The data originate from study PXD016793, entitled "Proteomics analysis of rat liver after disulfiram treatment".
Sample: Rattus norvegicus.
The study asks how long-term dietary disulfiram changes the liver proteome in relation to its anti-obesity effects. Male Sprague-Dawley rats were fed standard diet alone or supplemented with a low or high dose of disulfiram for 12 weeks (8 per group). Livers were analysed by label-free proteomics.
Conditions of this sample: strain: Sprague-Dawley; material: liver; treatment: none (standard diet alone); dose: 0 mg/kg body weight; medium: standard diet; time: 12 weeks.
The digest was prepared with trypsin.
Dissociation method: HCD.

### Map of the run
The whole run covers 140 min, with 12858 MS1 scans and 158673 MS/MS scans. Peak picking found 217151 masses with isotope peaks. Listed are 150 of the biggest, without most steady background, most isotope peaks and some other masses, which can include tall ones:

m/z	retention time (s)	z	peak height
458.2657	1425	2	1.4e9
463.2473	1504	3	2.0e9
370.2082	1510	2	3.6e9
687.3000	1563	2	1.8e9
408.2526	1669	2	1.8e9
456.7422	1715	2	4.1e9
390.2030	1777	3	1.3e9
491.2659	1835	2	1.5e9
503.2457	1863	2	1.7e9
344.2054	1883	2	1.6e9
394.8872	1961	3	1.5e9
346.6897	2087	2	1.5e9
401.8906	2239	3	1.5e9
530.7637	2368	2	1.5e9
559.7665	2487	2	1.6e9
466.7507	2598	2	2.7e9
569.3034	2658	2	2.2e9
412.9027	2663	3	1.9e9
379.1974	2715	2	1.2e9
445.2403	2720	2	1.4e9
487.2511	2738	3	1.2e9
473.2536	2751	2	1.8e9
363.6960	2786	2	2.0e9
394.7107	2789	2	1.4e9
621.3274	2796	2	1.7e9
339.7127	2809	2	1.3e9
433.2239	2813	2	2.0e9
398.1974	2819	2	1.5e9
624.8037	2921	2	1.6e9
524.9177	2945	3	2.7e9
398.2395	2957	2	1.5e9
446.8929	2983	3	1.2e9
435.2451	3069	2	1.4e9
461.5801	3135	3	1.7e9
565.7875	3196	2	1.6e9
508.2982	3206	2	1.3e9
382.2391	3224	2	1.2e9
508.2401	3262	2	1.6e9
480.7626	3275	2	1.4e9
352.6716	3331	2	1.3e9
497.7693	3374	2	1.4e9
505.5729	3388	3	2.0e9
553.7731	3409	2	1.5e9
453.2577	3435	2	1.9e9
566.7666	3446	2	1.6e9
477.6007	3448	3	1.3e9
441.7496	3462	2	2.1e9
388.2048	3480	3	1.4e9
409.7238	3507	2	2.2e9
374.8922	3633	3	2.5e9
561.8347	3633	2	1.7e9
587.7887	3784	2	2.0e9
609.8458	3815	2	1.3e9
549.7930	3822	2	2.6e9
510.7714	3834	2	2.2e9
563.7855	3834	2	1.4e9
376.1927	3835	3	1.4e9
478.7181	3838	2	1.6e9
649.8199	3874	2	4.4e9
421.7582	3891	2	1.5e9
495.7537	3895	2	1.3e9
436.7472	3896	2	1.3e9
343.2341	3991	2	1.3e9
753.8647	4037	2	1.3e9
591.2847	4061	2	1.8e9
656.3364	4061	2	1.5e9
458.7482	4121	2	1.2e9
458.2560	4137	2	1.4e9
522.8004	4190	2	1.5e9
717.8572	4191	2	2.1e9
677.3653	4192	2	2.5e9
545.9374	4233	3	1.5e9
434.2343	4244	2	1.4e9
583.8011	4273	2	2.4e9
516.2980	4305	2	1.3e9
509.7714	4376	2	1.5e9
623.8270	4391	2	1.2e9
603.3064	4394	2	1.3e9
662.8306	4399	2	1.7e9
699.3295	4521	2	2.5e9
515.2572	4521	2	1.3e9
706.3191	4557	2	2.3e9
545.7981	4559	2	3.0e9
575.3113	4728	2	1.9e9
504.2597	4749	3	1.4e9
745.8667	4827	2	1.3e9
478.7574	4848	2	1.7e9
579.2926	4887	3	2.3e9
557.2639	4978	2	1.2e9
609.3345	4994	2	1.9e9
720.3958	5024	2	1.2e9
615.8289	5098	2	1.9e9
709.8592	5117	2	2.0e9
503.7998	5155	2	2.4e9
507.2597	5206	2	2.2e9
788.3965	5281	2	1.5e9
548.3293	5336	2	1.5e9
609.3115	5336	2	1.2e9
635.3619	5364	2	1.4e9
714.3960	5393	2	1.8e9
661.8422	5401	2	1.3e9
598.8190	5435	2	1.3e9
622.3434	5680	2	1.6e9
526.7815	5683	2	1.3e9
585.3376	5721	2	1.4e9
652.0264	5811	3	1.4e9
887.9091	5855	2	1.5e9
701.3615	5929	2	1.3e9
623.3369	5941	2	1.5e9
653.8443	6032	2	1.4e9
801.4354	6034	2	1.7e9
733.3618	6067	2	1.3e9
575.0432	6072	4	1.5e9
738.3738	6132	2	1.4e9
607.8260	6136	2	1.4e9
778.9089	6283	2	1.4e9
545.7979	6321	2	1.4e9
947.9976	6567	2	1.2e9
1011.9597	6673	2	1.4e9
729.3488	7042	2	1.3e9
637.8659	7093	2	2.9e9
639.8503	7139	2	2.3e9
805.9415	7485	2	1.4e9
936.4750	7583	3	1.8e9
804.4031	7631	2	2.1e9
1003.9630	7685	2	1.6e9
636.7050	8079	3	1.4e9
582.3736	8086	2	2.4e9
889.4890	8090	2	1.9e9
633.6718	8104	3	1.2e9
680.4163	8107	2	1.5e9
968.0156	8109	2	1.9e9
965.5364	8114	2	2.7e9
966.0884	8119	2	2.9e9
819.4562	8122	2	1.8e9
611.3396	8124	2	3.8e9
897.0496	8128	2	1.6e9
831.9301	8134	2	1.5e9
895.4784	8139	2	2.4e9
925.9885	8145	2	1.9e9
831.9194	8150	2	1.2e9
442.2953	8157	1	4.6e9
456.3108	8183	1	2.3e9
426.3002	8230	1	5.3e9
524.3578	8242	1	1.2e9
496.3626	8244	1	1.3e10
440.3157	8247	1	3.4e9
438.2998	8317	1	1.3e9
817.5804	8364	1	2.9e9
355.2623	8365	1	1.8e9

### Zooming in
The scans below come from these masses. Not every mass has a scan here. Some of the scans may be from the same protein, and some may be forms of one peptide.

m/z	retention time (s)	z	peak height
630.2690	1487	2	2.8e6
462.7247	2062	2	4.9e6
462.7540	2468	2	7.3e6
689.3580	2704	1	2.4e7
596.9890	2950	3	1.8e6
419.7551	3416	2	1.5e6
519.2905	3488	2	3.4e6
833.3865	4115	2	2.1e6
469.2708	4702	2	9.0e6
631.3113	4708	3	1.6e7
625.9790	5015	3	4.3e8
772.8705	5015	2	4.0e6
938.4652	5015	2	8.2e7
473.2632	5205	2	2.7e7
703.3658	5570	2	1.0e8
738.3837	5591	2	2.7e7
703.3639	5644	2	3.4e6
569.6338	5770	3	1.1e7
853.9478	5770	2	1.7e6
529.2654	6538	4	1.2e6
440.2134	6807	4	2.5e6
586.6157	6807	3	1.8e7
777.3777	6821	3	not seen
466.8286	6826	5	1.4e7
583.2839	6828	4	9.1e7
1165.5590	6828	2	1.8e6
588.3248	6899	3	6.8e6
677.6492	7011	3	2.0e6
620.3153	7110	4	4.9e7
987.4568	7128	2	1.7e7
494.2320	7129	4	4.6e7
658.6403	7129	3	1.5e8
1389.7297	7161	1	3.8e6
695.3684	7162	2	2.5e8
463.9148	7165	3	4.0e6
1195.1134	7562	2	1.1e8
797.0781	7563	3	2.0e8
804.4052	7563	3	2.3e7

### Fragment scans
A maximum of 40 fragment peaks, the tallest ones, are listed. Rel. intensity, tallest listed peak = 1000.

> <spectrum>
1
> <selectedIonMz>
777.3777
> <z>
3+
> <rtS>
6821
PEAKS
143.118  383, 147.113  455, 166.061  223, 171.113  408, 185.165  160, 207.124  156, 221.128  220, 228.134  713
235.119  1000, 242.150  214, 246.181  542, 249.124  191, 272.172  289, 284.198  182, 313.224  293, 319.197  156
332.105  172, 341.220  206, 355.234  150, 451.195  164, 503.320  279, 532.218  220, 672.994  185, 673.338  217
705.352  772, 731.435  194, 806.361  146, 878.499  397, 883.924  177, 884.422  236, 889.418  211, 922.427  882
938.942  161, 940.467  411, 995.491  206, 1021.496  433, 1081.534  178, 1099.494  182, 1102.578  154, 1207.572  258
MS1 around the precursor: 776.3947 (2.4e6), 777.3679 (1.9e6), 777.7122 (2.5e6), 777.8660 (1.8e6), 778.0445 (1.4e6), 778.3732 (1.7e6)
Sequence: TDPHLC[+57.0215]DFLESHFLDKEVK
Assignment confidence: 0.99
Alternative assignments: none found
Peak annotations: y17^3 (705.352); y2 (246.181); y1 (147.113); y15^2 (940.467); y7 (878.499); y4 (503.320); y14^2 iso1 (884.422); y6 (731.435); b9 (1099.494); y14^2 (883.924); b4 (451.195); y9 (1102.578)

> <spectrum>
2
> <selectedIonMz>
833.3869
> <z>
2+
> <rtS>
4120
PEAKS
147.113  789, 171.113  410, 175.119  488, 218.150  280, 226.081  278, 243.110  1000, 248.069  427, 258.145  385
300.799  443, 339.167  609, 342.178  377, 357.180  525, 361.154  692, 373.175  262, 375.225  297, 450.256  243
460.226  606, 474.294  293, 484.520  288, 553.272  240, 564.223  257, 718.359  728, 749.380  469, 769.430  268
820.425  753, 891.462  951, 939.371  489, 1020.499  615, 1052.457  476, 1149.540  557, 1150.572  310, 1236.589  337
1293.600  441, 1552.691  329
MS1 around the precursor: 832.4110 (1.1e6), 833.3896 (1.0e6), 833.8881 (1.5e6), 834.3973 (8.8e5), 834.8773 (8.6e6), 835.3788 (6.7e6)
Sequence: IGSDGSEEAAETC[+57.0215]VLK
Assignment confidence: 0.99
Alternative assignments: none found
Peak annotations: y8 (891.462); y1 (147.113); y7 (820.425); internal TC[+57.0215]V (361.154); y9 (1020.499); y10 (1149.540); y6 (749.380); y12 (1293.600); b2 (171.113); b3 (258.145); y11 (1236.589); y15 (1552.691); b4 (373.175)

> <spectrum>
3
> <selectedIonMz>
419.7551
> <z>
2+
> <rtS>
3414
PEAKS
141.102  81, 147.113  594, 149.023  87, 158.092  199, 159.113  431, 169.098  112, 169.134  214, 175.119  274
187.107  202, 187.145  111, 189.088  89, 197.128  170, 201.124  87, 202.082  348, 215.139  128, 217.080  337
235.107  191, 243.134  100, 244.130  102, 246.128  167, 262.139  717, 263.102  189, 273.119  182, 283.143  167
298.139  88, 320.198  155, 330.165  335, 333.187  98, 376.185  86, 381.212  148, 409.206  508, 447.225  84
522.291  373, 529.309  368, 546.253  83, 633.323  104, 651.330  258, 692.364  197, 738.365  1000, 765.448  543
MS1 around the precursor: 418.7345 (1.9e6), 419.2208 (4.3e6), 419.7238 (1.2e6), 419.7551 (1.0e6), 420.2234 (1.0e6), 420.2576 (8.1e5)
Sequence: unknown

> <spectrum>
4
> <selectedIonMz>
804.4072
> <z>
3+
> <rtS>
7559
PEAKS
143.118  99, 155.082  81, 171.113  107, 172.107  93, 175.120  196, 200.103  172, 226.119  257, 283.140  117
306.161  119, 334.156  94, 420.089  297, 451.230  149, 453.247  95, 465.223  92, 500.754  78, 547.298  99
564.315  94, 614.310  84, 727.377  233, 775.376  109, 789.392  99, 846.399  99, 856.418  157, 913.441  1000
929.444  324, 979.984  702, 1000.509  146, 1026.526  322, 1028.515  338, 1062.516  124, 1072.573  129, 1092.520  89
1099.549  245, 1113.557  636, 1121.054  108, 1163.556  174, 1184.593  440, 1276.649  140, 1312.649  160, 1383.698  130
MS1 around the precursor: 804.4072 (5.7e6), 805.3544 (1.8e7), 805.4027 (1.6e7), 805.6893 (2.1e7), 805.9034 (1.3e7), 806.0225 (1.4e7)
Sequence: unassigned

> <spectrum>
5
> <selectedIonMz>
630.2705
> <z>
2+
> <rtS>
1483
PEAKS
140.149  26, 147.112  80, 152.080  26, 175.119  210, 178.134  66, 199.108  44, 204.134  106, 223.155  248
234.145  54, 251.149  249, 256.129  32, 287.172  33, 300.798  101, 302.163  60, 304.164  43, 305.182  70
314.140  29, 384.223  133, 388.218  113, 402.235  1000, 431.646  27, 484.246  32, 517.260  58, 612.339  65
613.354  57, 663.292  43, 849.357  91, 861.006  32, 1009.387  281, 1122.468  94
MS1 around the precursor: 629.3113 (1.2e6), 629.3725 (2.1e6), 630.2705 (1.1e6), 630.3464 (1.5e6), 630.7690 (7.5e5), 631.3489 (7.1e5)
Sequence: LHAC[+57.0215]DDC[+57.0215]GRR
Assignment confidence: 0.40
Alternative assignments: none found
Peak annotations: y8 (1009.387); b2 (251.149); a2 (223.155); y1 (175.119); y5 (663.292)

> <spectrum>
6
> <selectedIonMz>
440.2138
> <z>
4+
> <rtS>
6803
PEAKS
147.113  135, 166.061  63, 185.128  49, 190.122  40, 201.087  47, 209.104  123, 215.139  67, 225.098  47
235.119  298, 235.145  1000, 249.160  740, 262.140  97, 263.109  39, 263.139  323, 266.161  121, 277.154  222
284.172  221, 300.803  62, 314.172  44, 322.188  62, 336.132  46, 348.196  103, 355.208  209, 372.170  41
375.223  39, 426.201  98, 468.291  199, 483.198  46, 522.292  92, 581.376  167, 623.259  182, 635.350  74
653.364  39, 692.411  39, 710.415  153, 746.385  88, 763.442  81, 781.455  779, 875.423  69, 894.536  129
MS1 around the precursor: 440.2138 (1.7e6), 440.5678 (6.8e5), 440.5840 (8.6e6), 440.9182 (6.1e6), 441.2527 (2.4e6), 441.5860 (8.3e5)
Sequence: PHLC[+57.0215]DFLESHFLDK
Assignment confidence: 0.99
Alternative assignments: none found
Peak annotations: b2 (235.119); b5 (623.259); y1 (147.113); y2 (262.140); y4 (522.292); y6 (746.385); y7 (875.423); y3 (375.223)

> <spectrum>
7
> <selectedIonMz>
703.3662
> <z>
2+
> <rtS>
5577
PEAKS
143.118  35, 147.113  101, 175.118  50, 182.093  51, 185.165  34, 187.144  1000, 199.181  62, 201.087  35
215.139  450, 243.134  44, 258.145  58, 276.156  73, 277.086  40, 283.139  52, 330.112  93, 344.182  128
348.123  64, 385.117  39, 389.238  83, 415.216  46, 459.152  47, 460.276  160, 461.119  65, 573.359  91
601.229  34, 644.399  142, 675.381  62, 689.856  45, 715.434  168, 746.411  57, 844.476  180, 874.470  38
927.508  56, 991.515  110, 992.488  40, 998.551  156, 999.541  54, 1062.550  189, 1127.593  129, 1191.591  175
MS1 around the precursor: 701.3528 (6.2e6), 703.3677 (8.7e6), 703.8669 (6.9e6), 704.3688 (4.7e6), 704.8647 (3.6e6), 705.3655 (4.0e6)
Sequence: TLEAM[+15.9949]EAALALEK
Assignment confidence: 0.99
Alternative assignments: none found
Peak annotations: a2 (187.144); b2 (215.139); y10 (1062.550); y8 (844.476); y11 (1191.591); y7 (715.434); y4 (460.276); y10-64 (998.551); y6 (644.399); y11-64 (1127.593); b3 (344.182); y9 (991.515); y1 (147.113); internal EAM[+15.9949]-18 (330.112); y5 (573.359); y3 (389.238); y2 (276.156); internal EAM[+15.9949] (348.123); y2-18 (258.145); y9-64 (927.508); b4 (415.216); internal LE (243.134); internal M[+15.9949]E (277.086); internal EA (201.087)

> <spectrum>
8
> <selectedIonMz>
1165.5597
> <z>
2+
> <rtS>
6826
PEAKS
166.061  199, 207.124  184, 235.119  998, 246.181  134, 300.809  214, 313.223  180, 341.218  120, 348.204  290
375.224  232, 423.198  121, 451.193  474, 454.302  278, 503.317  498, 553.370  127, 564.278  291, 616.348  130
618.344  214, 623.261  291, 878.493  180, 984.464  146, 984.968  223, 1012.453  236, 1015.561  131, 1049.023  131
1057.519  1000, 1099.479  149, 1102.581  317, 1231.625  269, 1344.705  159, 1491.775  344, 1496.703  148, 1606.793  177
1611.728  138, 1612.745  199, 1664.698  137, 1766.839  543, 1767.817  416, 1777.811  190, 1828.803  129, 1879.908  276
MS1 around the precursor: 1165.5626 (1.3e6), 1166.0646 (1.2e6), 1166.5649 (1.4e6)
Same neutral mass as scan 1, in a different charge state and at about the same time. The peaks in common include that scan's b4, b9, y2, y4, y7 and y9.
Sequence: TDPHLC[+57.0215]DFLESHFLDKEVK
Assignment confidence: 0.99
Alternative assignments: none found
Peak annotations: y17^2 (1057.519); internal PH (235.119); y14 (1766.839); y4 (503.317); b4 (451.193); y12 (1491.775); y9 (1102.581); b5 (564.278); internal PHLC[+57.0215]D (623.261); internal PHL (348.204); y15 (1879.908); y10 (1231.625); y3 (375.224); y5 (618.344); internal PH-28 (207.124); y7 (878.493); y13 (1606.793); y11 (1344.705); b9 (1099.479); y2 (246.181); y8 (1015.561); y17-17^2 (1049.023); a4 (423.198)

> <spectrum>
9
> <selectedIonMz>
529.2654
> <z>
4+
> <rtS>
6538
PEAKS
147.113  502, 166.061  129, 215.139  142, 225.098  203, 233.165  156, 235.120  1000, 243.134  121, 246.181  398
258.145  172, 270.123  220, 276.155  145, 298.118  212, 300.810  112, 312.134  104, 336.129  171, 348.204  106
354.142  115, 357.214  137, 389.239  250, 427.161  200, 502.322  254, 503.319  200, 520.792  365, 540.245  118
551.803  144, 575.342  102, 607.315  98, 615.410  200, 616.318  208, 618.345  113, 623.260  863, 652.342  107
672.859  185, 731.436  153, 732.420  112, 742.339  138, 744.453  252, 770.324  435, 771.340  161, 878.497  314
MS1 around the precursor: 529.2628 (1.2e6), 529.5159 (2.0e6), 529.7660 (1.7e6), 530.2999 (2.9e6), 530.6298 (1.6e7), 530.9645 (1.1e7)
Against scan 8, the neutral mass is about 216.07 Da lighter. The peaks in common include that scan's y2, y4, y5 and y7. Shifted by that mass: scan 8's b4 to 235.120 (b2 here), b5 to 348.204 (b3 here).
Sequence: PHLC[+57.0215]DFLESHFLDKEVK
Assignment confidence: 0.99
Alternative assignments: none found
Peak annotations: b2 (235.120); b5 (623.260); y1 (147.113); b6 (770.324); y2 (246.181); y7 (878.497); y10^2 (616.318); internal SH (225.098); y4 (503.319); y11^2 (672.859); internal KE (258.145); internal ESH-18 (336.129); y6 (731.436); y9^2 (551.803); internal LE-28 (215.139); a6 (742.339); y3-18 (357.214); internal LE (243.134); internal ESH (354.142); y5 (618.345); b3 (348.204); b5^2 (312.134); y10-18^2 (607.315)

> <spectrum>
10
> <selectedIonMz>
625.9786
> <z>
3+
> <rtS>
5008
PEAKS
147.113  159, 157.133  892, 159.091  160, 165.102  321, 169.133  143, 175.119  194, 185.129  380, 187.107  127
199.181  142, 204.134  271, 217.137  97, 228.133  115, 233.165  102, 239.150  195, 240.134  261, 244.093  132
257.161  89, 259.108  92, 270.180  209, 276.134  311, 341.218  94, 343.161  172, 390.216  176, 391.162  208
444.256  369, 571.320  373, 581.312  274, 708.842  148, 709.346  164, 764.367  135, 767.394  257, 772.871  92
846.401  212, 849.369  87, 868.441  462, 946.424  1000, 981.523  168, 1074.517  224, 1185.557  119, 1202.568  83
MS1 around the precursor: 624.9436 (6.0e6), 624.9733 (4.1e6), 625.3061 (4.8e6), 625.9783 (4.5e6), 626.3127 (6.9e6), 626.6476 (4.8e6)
Sequence: ALFQDVQKPSQDEWGK
Assignment confidence: 0.99
Alternative assignments: none found
Peak annotations: y8 (946.424); a2 (157.133); b2 (185.129); internal FQ (276.134); y2 (204.134); y9 (1074.517); y14^2 (846.401); internal FQD (391.162); y3 (390.216); internal QDV (343.161); y12^2 iso1 (709.346); W immonium (159.091); y1 (147.113); y12^2 (708.842); y13-17^2 (764.367); internal QD (244.093); y2-17 (187.107); y10-17 (1185.557); internal VQ (228.133); y13^2 (772.871); internal QK (257.161); y7 (849.369); y10 (1202.568)

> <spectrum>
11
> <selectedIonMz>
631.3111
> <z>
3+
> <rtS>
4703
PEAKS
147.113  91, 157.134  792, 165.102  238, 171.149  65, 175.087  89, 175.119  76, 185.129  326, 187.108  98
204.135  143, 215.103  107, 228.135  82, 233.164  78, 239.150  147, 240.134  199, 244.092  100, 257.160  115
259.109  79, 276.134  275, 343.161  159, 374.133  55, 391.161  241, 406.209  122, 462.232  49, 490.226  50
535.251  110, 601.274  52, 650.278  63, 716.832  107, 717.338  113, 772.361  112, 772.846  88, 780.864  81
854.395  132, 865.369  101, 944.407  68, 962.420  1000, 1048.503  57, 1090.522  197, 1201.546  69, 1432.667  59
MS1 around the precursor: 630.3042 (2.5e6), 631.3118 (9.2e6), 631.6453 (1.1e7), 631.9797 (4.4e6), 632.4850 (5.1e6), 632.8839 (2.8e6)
Compared with scan 10, this peptide measures about 16.00 Da heavier. The peaks in common include that scan's b2, y1 and y2. Moved by the same mass, divided by the ion's charge: scan 10's y3 to 406.209, y7 to 865.369, y8 to 962.420, y9 to 1090.522, y12^2 to 716.832.
Sequence: ALFQDVQKPSQDEW[+15.9949]GK
Assignment confidence: 0.90
Alternative assignments: none found
Peak annotations: y8 (962.420); a2 (157.134); b2 (185.129); internal FQ (276.134); internal FQD (391.161); y9 (1090.522); internal QDV (343.161); y2 (204.135); y14^2 (854.395); y3 (406.209); internal QK (257.160); y12^2 iso1 (717.338); y13-17^2 (772.361); y4 (535.251); internal DV (215.103); y12^2 (716.832); y7 (865.369); internal QD (244.092); y2-17 (187.108); y1 (147.113); internal VQ (228.135); y13^2 (780.864); y10-17 (1201.546); y8-18 (944.407); y5 (650.278); y12 (1432.667); y10-17^2 (601.274); internal FQDV (490.226)

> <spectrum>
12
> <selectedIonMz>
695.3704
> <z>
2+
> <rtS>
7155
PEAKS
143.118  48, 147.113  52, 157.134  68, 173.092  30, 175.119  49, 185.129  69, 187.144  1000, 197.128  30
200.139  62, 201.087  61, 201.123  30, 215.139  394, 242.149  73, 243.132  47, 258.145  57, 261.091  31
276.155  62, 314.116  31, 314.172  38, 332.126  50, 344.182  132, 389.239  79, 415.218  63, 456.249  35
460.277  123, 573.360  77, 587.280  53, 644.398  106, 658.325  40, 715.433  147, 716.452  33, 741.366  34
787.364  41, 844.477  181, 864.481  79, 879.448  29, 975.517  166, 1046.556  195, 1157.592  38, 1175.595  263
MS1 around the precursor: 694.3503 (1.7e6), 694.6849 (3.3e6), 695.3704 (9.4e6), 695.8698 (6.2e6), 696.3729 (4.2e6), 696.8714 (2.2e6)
Compared with scan 7, the neutral mass is about 15.99 Da lighter. Recurring here: that scan's y1, y2, y3, y4, y5, y6, y7 and y8. Moved by the same mass: that scan's y9 to 975.517, y10 to 1046.556, y11 to 1175.595.
Sequence: TLEAMEAALALEK
Assignment confidence: 0.99
Alternative assignments: none found
Peak annotations: a2 (187.144); b2 (215.139); y11 (1175.595); y10 (1046.556); y8 (844.477); y9 (975.517); y7 (715.433); b3 (344.182); y4 (460.277); y6 (644.398); y3 (389.239); y5 (573.360); internal AL (185.129); internal AL-28 (157.134); b4 (415.218); y2 (276.155); internal EA (201.087); y2-18 (258.145); y1 (147.113); internal EAM (332.126); internal LE (243.132); internal LEA (314.172); y11-18 (1157.592); internal ME (261.091); internal EAM-18 (314.116); internal EA-28 (173.092); b2-18 (197.128)

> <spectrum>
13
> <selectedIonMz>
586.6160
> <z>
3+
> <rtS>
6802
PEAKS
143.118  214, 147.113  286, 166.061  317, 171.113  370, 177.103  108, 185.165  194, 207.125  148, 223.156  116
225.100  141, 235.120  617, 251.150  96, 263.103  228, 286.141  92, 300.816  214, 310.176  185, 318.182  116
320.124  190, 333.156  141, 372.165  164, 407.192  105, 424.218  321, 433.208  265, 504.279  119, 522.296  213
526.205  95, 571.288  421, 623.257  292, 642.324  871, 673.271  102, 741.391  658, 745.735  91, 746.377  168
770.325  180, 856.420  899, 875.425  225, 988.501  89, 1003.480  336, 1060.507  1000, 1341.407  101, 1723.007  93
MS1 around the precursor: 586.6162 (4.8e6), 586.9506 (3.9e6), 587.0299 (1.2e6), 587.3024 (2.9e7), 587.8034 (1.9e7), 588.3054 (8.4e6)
Same neutral mass as scan 6, at another charge and at about the same time. Shared peaks include that scan's b2, b5, y1, y4, y6 and y7.
Sequence: PHLC[+57.0215]DFLESHFLDK
Assignment confidence: 0.99
Alternative assignments: none found
Peak annotations: y5-17 (642.324); b2 (235.120); b5 (623.257); y1 (147.113); b7-18^2 (433.208); y7 (875.425); y4 (522.296); b6 (770.325); y6 (746.377); internal SHF (372.165); a2 (207.125); y4-18 (504.279); internal HLC[+57.0215]D (526.205); y8 (988.501)

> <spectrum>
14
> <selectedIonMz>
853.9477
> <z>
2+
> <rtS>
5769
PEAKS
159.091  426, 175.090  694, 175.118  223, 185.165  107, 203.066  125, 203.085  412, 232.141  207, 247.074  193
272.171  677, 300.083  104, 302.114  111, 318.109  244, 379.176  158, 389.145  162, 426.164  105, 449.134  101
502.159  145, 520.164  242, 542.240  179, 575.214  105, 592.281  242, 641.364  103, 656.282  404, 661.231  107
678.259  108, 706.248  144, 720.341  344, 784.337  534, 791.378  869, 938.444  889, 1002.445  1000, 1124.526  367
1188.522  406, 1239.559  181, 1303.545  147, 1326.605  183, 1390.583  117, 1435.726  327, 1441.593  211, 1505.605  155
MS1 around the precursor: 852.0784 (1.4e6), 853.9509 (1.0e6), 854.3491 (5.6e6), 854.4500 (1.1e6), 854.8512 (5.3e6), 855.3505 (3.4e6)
Sequence: YFDITVSRPGLGEPR
Assignment confidence: 0.60
Alternative assignments: none found
Peak annotations: y2 (272.171); b13 (1435.726); y1 (175.118); b3 (426.164); y12^2 (641.364)
Probable second peptide in the scan: AMDSDWFAQNYM[+15.9949]GR [z=2] - b2 (203.085); y2 (232.141); b3 (318.109); y3 (379.176); y4 (542.240); y5 (656.282); b6 (706.248); y6 (784.337); y8 (1002.445); y9 (1188.522); y10 (1303.545); y11 (1390.583); y12 (1505.605)

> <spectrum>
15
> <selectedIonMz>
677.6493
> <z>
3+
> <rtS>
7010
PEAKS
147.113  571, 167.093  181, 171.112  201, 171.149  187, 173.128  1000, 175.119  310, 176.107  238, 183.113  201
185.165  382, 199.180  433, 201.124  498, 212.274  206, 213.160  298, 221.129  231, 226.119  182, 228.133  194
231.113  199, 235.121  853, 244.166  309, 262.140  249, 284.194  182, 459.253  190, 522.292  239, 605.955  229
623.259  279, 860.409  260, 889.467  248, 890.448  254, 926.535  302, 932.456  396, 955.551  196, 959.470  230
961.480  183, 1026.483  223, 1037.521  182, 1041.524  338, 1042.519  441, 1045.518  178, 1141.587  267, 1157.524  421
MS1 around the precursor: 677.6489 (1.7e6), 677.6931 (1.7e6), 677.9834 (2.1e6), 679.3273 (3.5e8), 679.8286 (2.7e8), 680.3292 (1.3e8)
Sequence: TDPHLC[+57.0215]DFLESH[+57.0215]FLDK
Assignment confidence: 0.35
Alternative assignments: none found
Peak annotations: y1 (147.113); y7 (932.456); y2 (262.140); y4 (522.292)

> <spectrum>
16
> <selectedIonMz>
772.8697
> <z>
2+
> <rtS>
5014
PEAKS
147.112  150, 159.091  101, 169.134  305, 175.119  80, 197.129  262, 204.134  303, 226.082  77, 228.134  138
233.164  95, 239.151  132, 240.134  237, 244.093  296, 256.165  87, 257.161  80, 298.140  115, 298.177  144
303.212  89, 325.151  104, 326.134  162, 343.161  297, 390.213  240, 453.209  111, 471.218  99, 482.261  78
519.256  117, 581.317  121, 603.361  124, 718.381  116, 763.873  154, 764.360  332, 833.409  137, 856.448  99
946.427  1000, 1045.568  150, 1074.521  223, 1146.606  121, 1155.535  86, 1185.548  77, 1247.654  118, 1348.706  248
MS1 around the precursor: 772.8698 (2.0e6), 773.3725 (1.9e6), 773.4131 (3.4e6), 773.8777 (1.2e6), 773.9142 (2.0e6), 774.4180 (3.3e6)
Compared with scan 10, this peptide measures about 331.19 Da lighter. The two peak together, so the shorter may have broken off the longer in the ion source. Recurring here: scan 10's y1, y2, y3, y8 and y9.
Sequence: QDVQKPSQDEWGK
Assignment confidence: 0.99
Alternative assignments: none found
Peak annotations: y8 (946.427); p-17^2 (764.360); y2 (204.134); b3 (343.161); b2 (244.093); y3 (390.213); y9 (1074.521); b3-17 (326.134); y1 (147.112); internal VQ (228.134); y4 (519.256); b4-18 (453.209); b3-18 (325.151); W immonium (159.091); b4 (471.218); b10 (1155.535); internal QK (257.161); y10-17 (1185.548); b2-18 (226.082)

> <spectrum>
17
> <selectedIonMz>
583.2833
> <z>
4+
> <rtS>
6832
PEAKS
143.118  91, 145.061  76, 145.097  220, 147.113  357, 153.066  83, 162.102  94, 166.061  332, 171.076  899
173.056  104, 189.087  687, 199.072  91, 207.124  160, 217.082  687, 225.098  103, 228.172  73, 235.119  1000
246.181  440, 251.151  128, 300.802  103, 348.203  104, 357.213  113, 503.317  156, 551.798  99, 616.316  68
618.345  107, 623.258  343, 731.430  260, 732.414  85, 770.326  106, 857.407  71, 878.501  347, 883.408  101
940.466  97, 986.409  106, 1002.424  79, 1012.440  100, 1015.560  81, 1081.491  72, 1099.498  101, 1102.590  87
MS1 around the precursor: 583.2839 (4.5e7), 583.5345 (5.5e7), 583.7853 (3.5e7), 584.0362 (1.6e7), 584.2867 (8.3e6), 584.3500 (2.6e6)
The same neutral mass as scan 8, at another charge and at about the same time. Recurring here: that scan's b9, y2, y4, y5, y7, y8 and y9.
Sequence: TDPHLC[+57.0215]DFLESHFLDKEVK
Assignment confidence: 0.99
Alternative assignments: none found
Peak annotations: internal PH (235.119); b2 (217.082); a2 (189.087); y2 (246.181); y1 (147.113); y7 (878.501); internal PHLC[+57.0215]D (623.258); y6 (731.430); internal PH-28 (207.124); y4 (503.317); internal HL (251.151); y3-18 (357.213); y5 (618.345); internal PHLC[+57.0215]DF (770.326); b8 (986.409); internal PHL (348.203); internal SH (225.098); b9 (1099.498); y9^2 (551.798); y15^2 (940.466); b2-18 (199.072); y9 (1102.590); y8 (1015.560); y2-18 (228.172); y10^2 (616.316)

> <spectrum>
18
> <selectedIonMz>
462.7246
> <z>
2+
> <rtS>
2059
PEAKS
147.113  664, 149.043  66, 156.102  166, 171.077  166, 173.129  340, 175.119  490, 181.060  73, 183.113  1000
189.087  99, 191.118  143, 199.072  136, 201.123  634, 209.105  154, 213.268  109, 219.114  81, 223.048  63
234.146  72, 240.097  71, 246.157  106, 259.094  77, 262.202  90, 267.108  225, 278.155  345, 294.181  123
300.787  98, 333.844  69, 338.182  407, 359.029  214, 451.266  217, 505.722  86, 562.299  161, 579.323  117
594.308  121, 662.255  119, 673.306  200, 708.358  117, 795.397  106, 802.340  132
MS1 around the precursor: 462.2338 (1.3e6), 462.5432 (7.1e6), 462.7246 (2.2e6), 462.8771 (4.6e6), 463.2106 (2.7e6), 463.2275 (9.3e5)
Sequence: ESEQIYR
Assignment confidence: 0.99
Alternative assignments: none found
Peak annotations: y1 (175.119); y2 (338.182); y3 (451.266); y4-17 (562.299); b2-18 (199.072); y5 (708.358); y4 (579.323); y6 (795.397); a2 (189.087)

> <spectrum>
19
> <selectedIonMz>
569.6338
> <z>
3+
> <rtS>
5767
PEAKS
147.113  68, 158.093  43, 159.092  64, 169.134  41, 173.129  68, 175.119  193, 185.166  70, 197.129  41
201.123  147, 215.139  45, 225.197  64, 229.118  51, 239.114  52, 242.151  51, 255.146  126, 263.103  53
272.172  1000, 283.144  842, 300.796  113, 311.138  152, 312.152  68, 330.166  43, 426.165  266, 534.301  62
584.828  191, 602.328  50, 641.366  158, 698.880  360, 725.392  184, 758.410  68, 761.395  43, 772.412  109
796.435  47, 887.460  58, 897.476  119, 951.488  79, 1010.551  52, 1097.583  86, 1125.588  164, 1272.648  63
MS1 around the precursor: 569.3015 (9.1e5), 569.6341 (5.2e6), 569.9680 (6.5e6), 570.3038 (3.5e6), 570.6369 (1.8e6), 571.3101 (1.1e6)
Sequence: YFDITVSRPGLGEPR
Assignment confidence: 0.99
Alternative assignments: none found
Peak annotations: y2 (272.172); a2 (283.144); y13^2 (698.880); b3 (426.165); y1 (175.119); y11^2 (584.828); y7 (725.392); y12^2 (641.366); b2 (311.138); internal TV (201.123); y2-17 (255.146); y14^2 (772.412); internal TV-28 (173.129); y10^2 (534.301); internal FD (263.103); internal DI (229.118); internal IT (215.139); y1-17 (158.093); internal DIT (330.166); internal IT-18 (197.129)

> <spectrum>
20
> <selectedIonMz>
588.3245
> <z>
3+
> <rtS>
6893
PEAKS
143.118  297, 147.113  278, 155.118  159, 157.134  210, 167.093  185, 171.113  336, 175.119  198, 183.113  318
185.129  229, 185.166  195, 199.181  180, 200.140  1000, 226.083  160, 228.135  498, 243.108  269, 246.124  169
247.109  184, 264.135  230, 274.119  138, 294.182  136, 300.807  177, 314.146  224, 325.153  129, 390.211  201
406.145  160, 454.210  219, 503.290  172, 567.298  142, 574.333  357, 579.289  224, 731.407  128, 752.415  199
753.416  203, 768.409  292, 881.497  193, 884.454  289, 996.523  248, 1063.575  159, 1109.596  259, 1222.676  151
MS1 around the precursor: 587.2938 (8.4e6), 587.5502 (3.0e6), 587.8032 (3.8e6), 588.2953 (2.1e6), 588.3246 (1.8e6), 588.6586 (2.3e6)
Sequence: NLNQALLDLH[+57.0215]ALGSAR
Assignment confidence: 0.75
Alternative assignments: none found
Peak annotations: a2 (200.140); b2 (228.135); y6 (574.333); y7 (768.409); y10 (1109.596); y9 (996.523); internal NQA (314.146); y4 (390.211); y1 (175.119); y8 (881.497); y5 (503.290); y11 (1222.676); b3-17 (325.153)

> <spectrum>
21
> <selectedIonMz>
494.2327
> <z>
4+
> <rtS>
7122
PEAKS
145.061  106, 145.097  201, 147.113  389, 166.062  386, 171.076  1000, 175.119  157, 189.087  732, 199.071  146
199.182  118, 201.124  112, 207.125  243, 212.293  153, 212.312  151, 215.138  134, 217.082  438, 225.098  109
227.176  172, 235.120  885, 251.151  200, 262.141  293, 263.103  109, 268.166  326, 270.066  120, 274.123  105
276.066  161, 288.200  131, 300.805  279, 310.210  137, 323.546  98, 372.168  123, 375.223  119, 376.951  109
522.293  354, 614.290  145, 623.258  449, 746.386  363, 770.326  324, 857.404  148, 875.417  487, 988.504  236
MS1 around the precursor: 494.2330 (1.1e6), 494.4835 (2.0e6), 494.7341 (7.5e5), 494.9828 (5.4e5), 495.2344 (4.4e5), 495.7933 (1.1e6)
Compared with scan 13, this peptide measures about 216.08 Da heavier. The peaks in common include that scan's y1, y4, y6, y7 and y8.
Sequence: TDPHLC[+57.0215]DFLESHFLDK
Assignment confidence: 0.99
Alternative assignments: none found
Peak annotations: a2 (189.087); y7 (875.417); internal PHLC[+57.0215]D (623.258); b2 (217.082); y1 (147.113); y6 (746.386); y4 (522.293); internal PHLC[+57.0215]DF (770.326); y2 (262.141); y8 (988.504); y7-18 (857.404); b2-18 (199.071); internal SHF (372.168); y3 (375.223)

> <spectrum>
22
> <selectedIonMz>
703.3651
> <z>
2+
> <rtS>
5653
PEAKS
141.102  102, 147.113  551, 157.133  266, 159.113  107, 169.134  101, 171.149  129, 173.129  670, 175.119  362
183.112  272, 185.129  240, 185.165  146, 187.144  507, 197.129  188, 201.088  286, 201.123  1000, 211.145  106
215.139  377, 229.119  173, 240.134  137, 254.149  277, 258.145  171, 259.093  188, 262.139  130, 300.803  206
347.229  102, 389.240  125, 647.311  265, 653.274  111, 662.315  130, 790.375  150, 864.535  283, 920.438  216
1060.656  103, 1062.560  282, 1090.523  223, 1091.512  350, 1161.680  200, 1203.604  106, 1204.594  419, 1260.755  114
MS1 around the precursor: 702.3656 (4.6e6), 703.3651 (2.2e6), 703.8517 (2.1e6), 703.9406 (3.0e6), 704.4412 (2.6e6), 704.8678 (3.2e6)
Same precursor as scan 7. The peaks in common include that scan's b2, y1, y3 and y10.
Sequence: TLEAM[+15.9949]EAALALEK
Assignment confidence: 0.90
Alternative assignments: none found
Peak annotations: y1 (147.113); a2 (187.144); b2 (215.139); y10 (1062.560); b2-18 (197.129); y2-18 (258.145); y3 (389.240)

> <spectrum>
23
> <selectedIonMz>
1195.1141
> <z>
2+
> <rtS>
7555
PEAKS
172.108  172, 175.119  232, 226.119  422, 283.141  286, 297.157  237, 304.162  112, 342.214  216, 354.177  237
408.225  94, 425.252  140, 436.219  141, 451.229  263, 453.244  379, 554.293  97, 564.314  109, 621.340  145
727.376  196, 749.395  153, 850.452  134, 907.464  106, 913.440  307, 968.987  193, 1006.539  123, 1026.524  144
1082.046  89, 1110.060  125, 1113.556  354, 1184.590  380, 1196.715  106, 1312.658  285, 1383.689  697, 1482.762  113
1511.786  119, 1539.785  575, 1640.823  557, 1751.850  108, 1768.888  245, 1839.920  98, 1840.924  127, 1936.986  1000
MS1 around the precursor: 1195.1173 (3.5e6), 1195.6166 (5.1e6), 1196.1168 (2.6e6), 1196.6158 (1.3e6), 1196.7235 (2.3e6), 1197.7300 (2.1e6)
Sequence: VAGPQPAQTGVAQASLGEYLFER
Assignment confidence: 0.99
Alternative assignments: none found
Peak annotations: y18 (1936.986); y12 (1383.689); y14 (1539.785); y15 (1640.823); internal PQ (226.119); y10 (1184.590); b5 (453.244); y9 (1113.556); y7 (913.440); internal GPQ (283.141); y11 (1312.658); y3 (451.229); y16 (1768.888); internal AGPQ (354.177); internal QPA (297.157); y1 (175.119); y5 (727.376); y18^2 (968.987); b8 (749.395); b7 (621.340); y8 (1026.524); b5-17 (436.219); a5 (425.252); b9 (850.452); y17 iso1 (1840.924); y21^2 (1110.060); b11 (1006.539); y13 (1482.762); y2 (304.162); y4 (564.314); y16-17 (1751.850); b10 (907.464); y17 (1839.920); internal PAQTGV (554.293)

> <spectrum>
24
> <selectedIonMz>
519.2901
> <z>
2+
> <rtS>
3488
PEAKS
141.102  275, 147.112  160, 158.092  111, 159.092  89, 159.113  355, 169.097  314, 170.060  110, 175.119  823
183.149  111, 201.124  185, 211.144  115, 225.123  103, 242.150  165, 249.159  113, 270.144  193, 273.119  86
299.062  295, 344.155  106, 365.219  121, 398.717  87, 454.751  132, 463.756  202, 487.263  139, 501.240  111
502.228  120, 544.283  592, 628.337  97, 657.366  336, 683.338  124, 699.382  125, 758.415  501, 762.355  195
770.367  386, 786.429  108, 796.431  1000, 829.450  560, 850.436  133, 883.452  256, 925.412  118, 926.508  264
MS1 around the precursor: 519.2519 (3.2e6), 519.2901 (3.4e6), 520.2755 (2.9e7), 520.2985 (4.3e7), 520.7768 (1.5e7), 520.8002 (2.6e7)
Sequence: LQPAENLPR
Assignment confidence: 0.98
Alternative assignments: none found
Peak annotations: y7 (796.431); y1 (175.119); b2 (242.150); y6 (699.382); y1-17 (158.092); b2-17 (225.123); y5 (628.337); y7^2 (398.717)

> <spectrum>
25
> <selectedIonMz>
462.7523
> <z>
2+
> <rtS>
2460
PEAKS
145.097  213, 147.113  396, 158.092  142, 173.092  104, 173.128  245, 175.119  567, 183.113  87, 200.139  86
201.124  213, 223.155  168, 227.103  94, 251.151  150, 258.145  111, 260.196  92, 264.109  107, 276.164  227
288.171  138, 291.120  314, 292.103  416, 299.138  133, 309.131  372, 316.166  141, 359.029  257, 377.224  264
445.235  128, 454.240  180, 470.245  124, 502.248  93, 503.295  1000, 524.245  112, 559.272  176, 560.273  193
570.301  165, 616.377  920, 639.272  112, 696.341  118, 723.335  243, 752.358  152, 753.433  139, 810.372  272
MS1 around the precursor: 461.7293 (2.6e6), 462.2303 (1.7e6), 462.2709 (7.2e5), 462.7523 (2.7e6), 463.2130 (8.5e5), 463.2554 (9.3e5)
Sequence: GNHLTNLR
Assignment confidence: 0.98
Alternative assignments: none found
Peak annotations: y4 (503.295); y5 (616.377); y1 (175.119); b3-17 (292.103); b3 (309.131); b3-18 (291.120); y6^2 (377.224); p-17^2 (454.240); internal HL-28 (223.155); internal HL (251.151); y1-17 (158.092); y6 (753.433)

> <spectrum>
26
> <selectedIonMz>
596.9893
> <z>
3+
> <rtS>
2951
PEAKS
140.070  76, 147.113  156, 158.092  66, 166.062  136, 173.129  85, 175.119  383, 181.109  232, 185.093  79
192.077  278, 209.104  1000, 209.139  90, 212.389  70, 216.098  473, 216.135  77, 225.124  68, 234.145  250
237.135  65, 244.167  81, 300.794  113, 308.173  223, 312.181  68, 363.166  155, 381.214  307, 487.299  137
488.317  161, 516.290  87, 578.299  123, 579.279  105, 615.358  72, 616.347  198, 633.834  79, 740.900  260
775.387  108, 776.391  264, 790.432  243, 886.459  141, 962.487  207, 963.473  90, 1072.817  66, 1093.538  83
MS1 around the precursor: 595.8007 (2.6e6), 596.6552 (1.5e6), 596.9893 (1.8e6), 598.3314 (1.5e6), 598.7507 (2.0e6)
Sequence: AHVTLHSRPEGDVTLR picked at isotope +1
Assignment confidence: 0.90
Alternative assignments: none found
Peak annotations: b2 (209.104); y1 (175.119); y13^2 (740.900); y14^2 (790.432); a2 (181.109); b3 (308.173); y4 (488.317); y8 (886.459); internal HV-28 (209.139); y11^2 (633.834); y1-17 (158.092); internal HV (237.135)

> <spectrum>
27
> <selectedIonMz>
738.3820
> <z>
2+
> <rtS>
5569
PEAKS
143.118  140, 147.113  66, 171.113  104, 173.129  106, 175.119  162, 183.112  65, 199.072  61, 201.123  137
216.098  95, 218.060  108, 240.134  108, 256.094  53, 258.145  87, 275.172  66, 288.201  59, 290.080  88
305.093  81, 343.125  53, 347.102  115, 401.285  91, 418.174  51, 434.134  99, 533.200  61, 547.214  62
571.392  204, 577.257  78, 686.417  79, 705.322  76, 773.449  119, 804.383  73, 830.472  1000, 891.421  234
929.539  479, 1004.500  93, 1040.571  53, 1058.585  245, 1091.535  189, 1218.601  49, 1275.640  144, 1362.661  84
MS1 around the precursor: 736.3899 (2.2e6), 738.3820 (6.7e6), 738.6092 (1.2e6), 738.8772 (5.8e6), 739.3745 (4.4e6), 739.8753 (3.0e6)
Sequence: LSGC[+57.0215]EVGSDGILLR
Assignment confidence: 0.99
Alternative assignments: none found
Peak annotations: y8 (830.472); y9 (929.539); y10 (1058.585); y5 (571.392); y1 (175.119); y12 (1275.640); internal GI-28 (143.118); b2 (201.123); y7 (773.449); internal GC[+57.0215]E (347.102); b3-18 (240.134); internal GC[+57.0215] (218.060); a2 (173.129); internal GI (171.113); internal SGC[+57.0215]E (434.134); y3 (401.285); internal C[+57.0215]E (290.080); b3 (258.145); y13 (1362.661); internal SGC[+57.0215] (305.093); y6 (686.417); b2-18 (183.112); b5 (547.214); y2 (288.201); y10-18 (1040.571); b4 (418.174); y11 (1218.601)

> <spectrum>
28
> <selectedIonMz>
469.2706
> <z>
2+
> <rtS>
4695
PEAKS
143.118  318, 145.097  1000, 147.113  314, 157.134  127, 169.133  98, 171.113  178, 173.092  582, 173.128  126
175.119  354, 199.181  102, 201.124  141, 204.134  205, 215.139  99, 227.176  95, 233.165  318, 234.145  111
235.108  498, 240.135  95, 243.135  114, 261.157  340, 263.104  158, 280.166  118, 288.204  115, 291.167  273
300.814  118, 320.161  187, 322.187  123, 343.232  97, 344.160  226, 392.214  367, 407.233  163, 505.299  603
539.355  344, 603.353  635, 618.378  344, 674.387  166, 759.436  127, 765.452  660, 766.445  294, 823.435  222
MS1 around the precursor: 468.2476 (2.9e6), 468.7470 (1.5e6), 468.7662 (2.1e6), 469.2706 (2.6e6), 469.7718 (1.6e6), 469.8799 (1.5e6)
Sequence: TAFLLTSGK
Assignment confidence: 0.99
Alternative assignments: none found
Peak annotations: a2 (145.097); y7 (765.452); y5 (505.299); b2 (173.092); y4 (392.214); y6 (618.378); internal FL (261.157); internal FL-28 (233.165); y1 (147.113); y3 (291.167); y2 (204.134); b3 (320.161); internal LL-28 (199.181); internal LT (215.139); internal LL (227.176)

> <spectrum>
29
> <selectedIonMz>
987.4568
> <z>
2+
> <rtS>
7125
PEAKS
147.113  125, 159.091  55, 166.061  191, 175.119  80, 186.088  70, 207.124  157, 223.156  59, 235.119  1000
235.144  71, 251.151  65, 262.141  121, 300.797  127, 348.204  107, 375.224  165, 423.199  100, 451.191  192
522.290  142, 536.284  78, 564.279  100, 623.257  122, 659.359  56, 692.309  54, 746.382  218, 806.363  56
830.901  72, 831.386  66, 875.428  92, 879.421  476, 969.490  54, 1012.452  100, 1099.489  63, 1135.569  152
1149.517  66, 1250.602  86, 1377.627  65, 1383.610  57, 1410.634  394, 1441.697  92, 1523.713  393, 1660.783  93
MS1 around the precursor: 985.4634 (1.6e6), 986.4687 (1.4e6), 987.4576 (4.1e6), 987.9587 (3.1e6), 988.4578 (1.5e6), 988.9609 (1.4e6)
The same neutral mass as scan 21, at another charge and at about the same time. The peaks in common include scan 21's y1, y2, y3, y4, y6 and y7.
Sequence: TDPHLC[+57.0215]DFLESHFLDK
Assignment confidence: 0.99
Alternative assignments: none found
Peak annotations: internal PH (235.119); y14^2 (879.421); y11 (1410.634); y12 (1523.713); y6 (746.382); b4 (451.191); y3 (375.224); internal PH-28 (207.124); y9 (1135.569); y4 (522.290); y1 (147.113); internal PHLC[+57.0215]D (623.257); y2 (262.141); internal PHL (348.204); a4 (423.199); b5 (564.279); y13 (1660.783); y7 (875.428); y10 (1250.602); a5 (536.284); y13^2 (830.901); internal HL (251.151); b9 (1099.489); internal HL-28 (223.156); y5 (659.359)

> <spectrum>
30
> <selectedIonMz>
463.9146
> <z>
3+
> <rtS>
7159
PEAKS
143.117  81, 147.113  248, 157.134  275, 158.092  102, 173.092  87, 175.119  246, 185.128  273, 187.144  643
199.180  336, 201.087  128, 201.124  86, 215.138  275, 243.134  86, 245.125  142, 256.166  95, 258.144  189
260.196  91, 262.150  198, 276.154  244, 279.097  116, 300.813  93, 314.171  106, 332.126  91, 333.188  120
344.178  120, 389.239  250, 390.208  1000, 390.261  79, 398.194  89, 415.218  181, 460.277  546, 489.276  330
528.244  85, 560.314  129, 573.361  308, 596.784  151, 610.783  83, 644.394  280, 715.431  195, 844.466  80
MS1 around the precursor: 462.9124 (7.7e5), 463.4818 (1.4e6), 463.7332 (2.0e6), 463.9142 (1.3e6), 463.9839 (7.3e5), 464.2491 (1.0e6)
Same neutral mass as scan 12, in a different charge state and at about the same time. Recurring here: scan 12's y1, y2, y3, y4, y5, y6, y7 and y8.
Sequence: TLEAMEAALALEK
Assignment confidence: 0.99
Alternative assignments: none found
Peak annotations: a2 (187.144); y4 (460.277); y5 (573.361); y6 (644.394); internal AL-28 (157.134); b2 (215.138); internal AL (185.128); y3 (389.239); y1 (147.113); y2 (276.154); y7 (715.431); y2-18 (258.144); b4 (415.218); internal EA (201.087); b3 (344.178); internal LEA (314.171); internal AAL (256.166); internal EAM (332.126); internal EA-28 (173.092); internal LE (243.134); b5-18 (528.244); y8 (844.466)

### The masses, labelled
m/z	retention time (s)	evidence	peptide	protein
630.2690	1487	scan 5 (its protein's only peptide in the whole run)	LHAC[+57.0215]DDC[+57.0215]GRR (only a guess)	Znf689, if the peptide is right (rests on one peptide)
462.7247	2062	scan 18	ESEQIYR	rt1-E
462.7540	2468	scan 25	GNHLTNLR	Ftl1 (or a close relative)
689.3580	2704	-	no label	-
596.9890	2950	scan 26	AHVTLHSRPEGDVTLR picked at isotope +1	rt1-E
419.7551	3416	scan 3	no label	-
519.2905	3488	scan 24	LQPAENLPR	Pex1
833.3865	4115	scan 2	IGSDGSEEAAETC[+57.0215]VLK	Pex1
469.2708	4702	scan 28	TAFLLTSGK	rt1-E
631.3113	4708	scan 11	ALFQDVQKPSQDEW[+15.9949]GK	Ftl1 (or a close relative)
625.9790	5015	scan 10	ALFQDVQKPSQDEWGK	Ftl1 (or a close relative)
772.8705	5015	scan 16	QDVQKPSQDEWGK	Ftl1 (or a close relative)
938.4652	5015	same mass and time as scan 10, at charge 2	ALFQDVQKPSQDEWGK	Ftl1 (or a close relative)
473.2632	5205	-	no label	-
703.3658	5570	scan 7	TLEAM[+15.9949]EAALALEK	Ftl1 (or a close relative)
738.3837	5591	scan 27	LSGC[+57.0215]EVGSDGILLR	rt1-E
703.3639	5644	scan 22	TLEAM[+15.9949]EAALALEK	Ftl1 (or a close relative)
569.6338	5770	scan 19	YFDITVSRPGLGEPR	rt1-E
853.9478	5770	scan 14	YFDITVSRPGLGEPR (uncertain)	rt1-E, if the peptide is right
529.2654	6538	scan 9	PHLC[+57.0215]DFLESHFLDKEVK	Ftl1 (or a close relative)
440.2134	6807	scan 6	PHLC[+57.0215]DFLESHFLDK	Ftl1 (or a close relative)
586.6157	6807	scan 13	PHLC[+57.0215]DFLESHFLDK	Ftl1 (or a close relative)
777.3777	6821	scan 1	TDPHLC[+57.0215]DFLESHFLDKEVK	Ftl1 (or a close relative)
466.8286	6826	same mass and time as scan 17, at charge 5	TDPHLC[+57.0215]DFLESHFLDKEVK	Ftl1 (or a close relative)
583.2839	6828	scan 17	TDPHLC[+57.0215]DFLESHFLDKEVK	Ftl1 (or a close relative)
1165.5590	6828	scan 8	TDPHLC[+57.0215]DFLESHFLDKEVK	Ftl1 (or a close relative)
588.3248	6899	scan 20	NLNQALLDLH[+57.0215]ALGSAR (uncertain)	Ftl1 (or a close relative), if the peptide is right
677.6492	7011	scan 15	TDPHLC[+57.0215]DFLESH[+57.0215]FLDK (only a guess)	Ftl1 (or a close relative), if the peptide is right
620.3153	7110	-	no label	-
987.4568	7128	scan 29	TDPHLC[+57.0215]DFLESHFLDK	Ftl1 (or a close relative)
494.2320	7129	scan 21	TDPHLC[+57.0215]DFLESHFLDK	Ftl1 (or a close relative)
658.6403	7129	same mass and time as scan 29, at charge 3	TDPHLC[+57.0215]DFLESHFLDK	Ftl1 (or a close relative)
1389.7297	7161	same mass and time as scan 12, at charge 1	TLEAMEAALALEK	Ftl1 (or a close relative)
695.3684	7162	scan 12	TLEAMEAALALEK	Ftl1 (or a close relative)
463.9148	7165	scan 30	TLEAMEAALALEK	Ftl1 (or a close relative)
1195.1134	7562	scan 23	VAGPQPAQTGVAQASLGEYLFER	Ftl1 (or a close relative)
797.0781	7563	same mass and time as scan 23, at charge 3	VAGPQPAQTGVAQASLGEYLFER	Ftl1 (or a close relative)
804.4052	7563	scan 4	no label	-

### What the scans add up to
- Scans 1, 6, 7, 8, 9, 10, 11, 12, 13, 16, 17, 21, 22, 23, 25, 29 and 30: 9 peptides of Ferritin light chain 1 (Ftl1, P02793). These scans cover residues 77-105, 122-140, 146-153 and 155-177 of its 183 residues. Each could also come from a close relative. Scans 15 and 20 may belong here too.
- Scans 2 and 24: 2 peptides of Peroxisomal ATPase PEX1 (Pex1, D3ZZB2). These scans cover residues 369-384 and 446-454 of its 1292 residues.
- Scans 18, 19, 26, 27 and 28: 5 peptides of MHC class I RT1.E (rt1-E, Q31267). These scans cover residues 28-42, 90-96, 119-132, 208-223 and 340-348 of its 373 residues. Scan 14 may belong here too.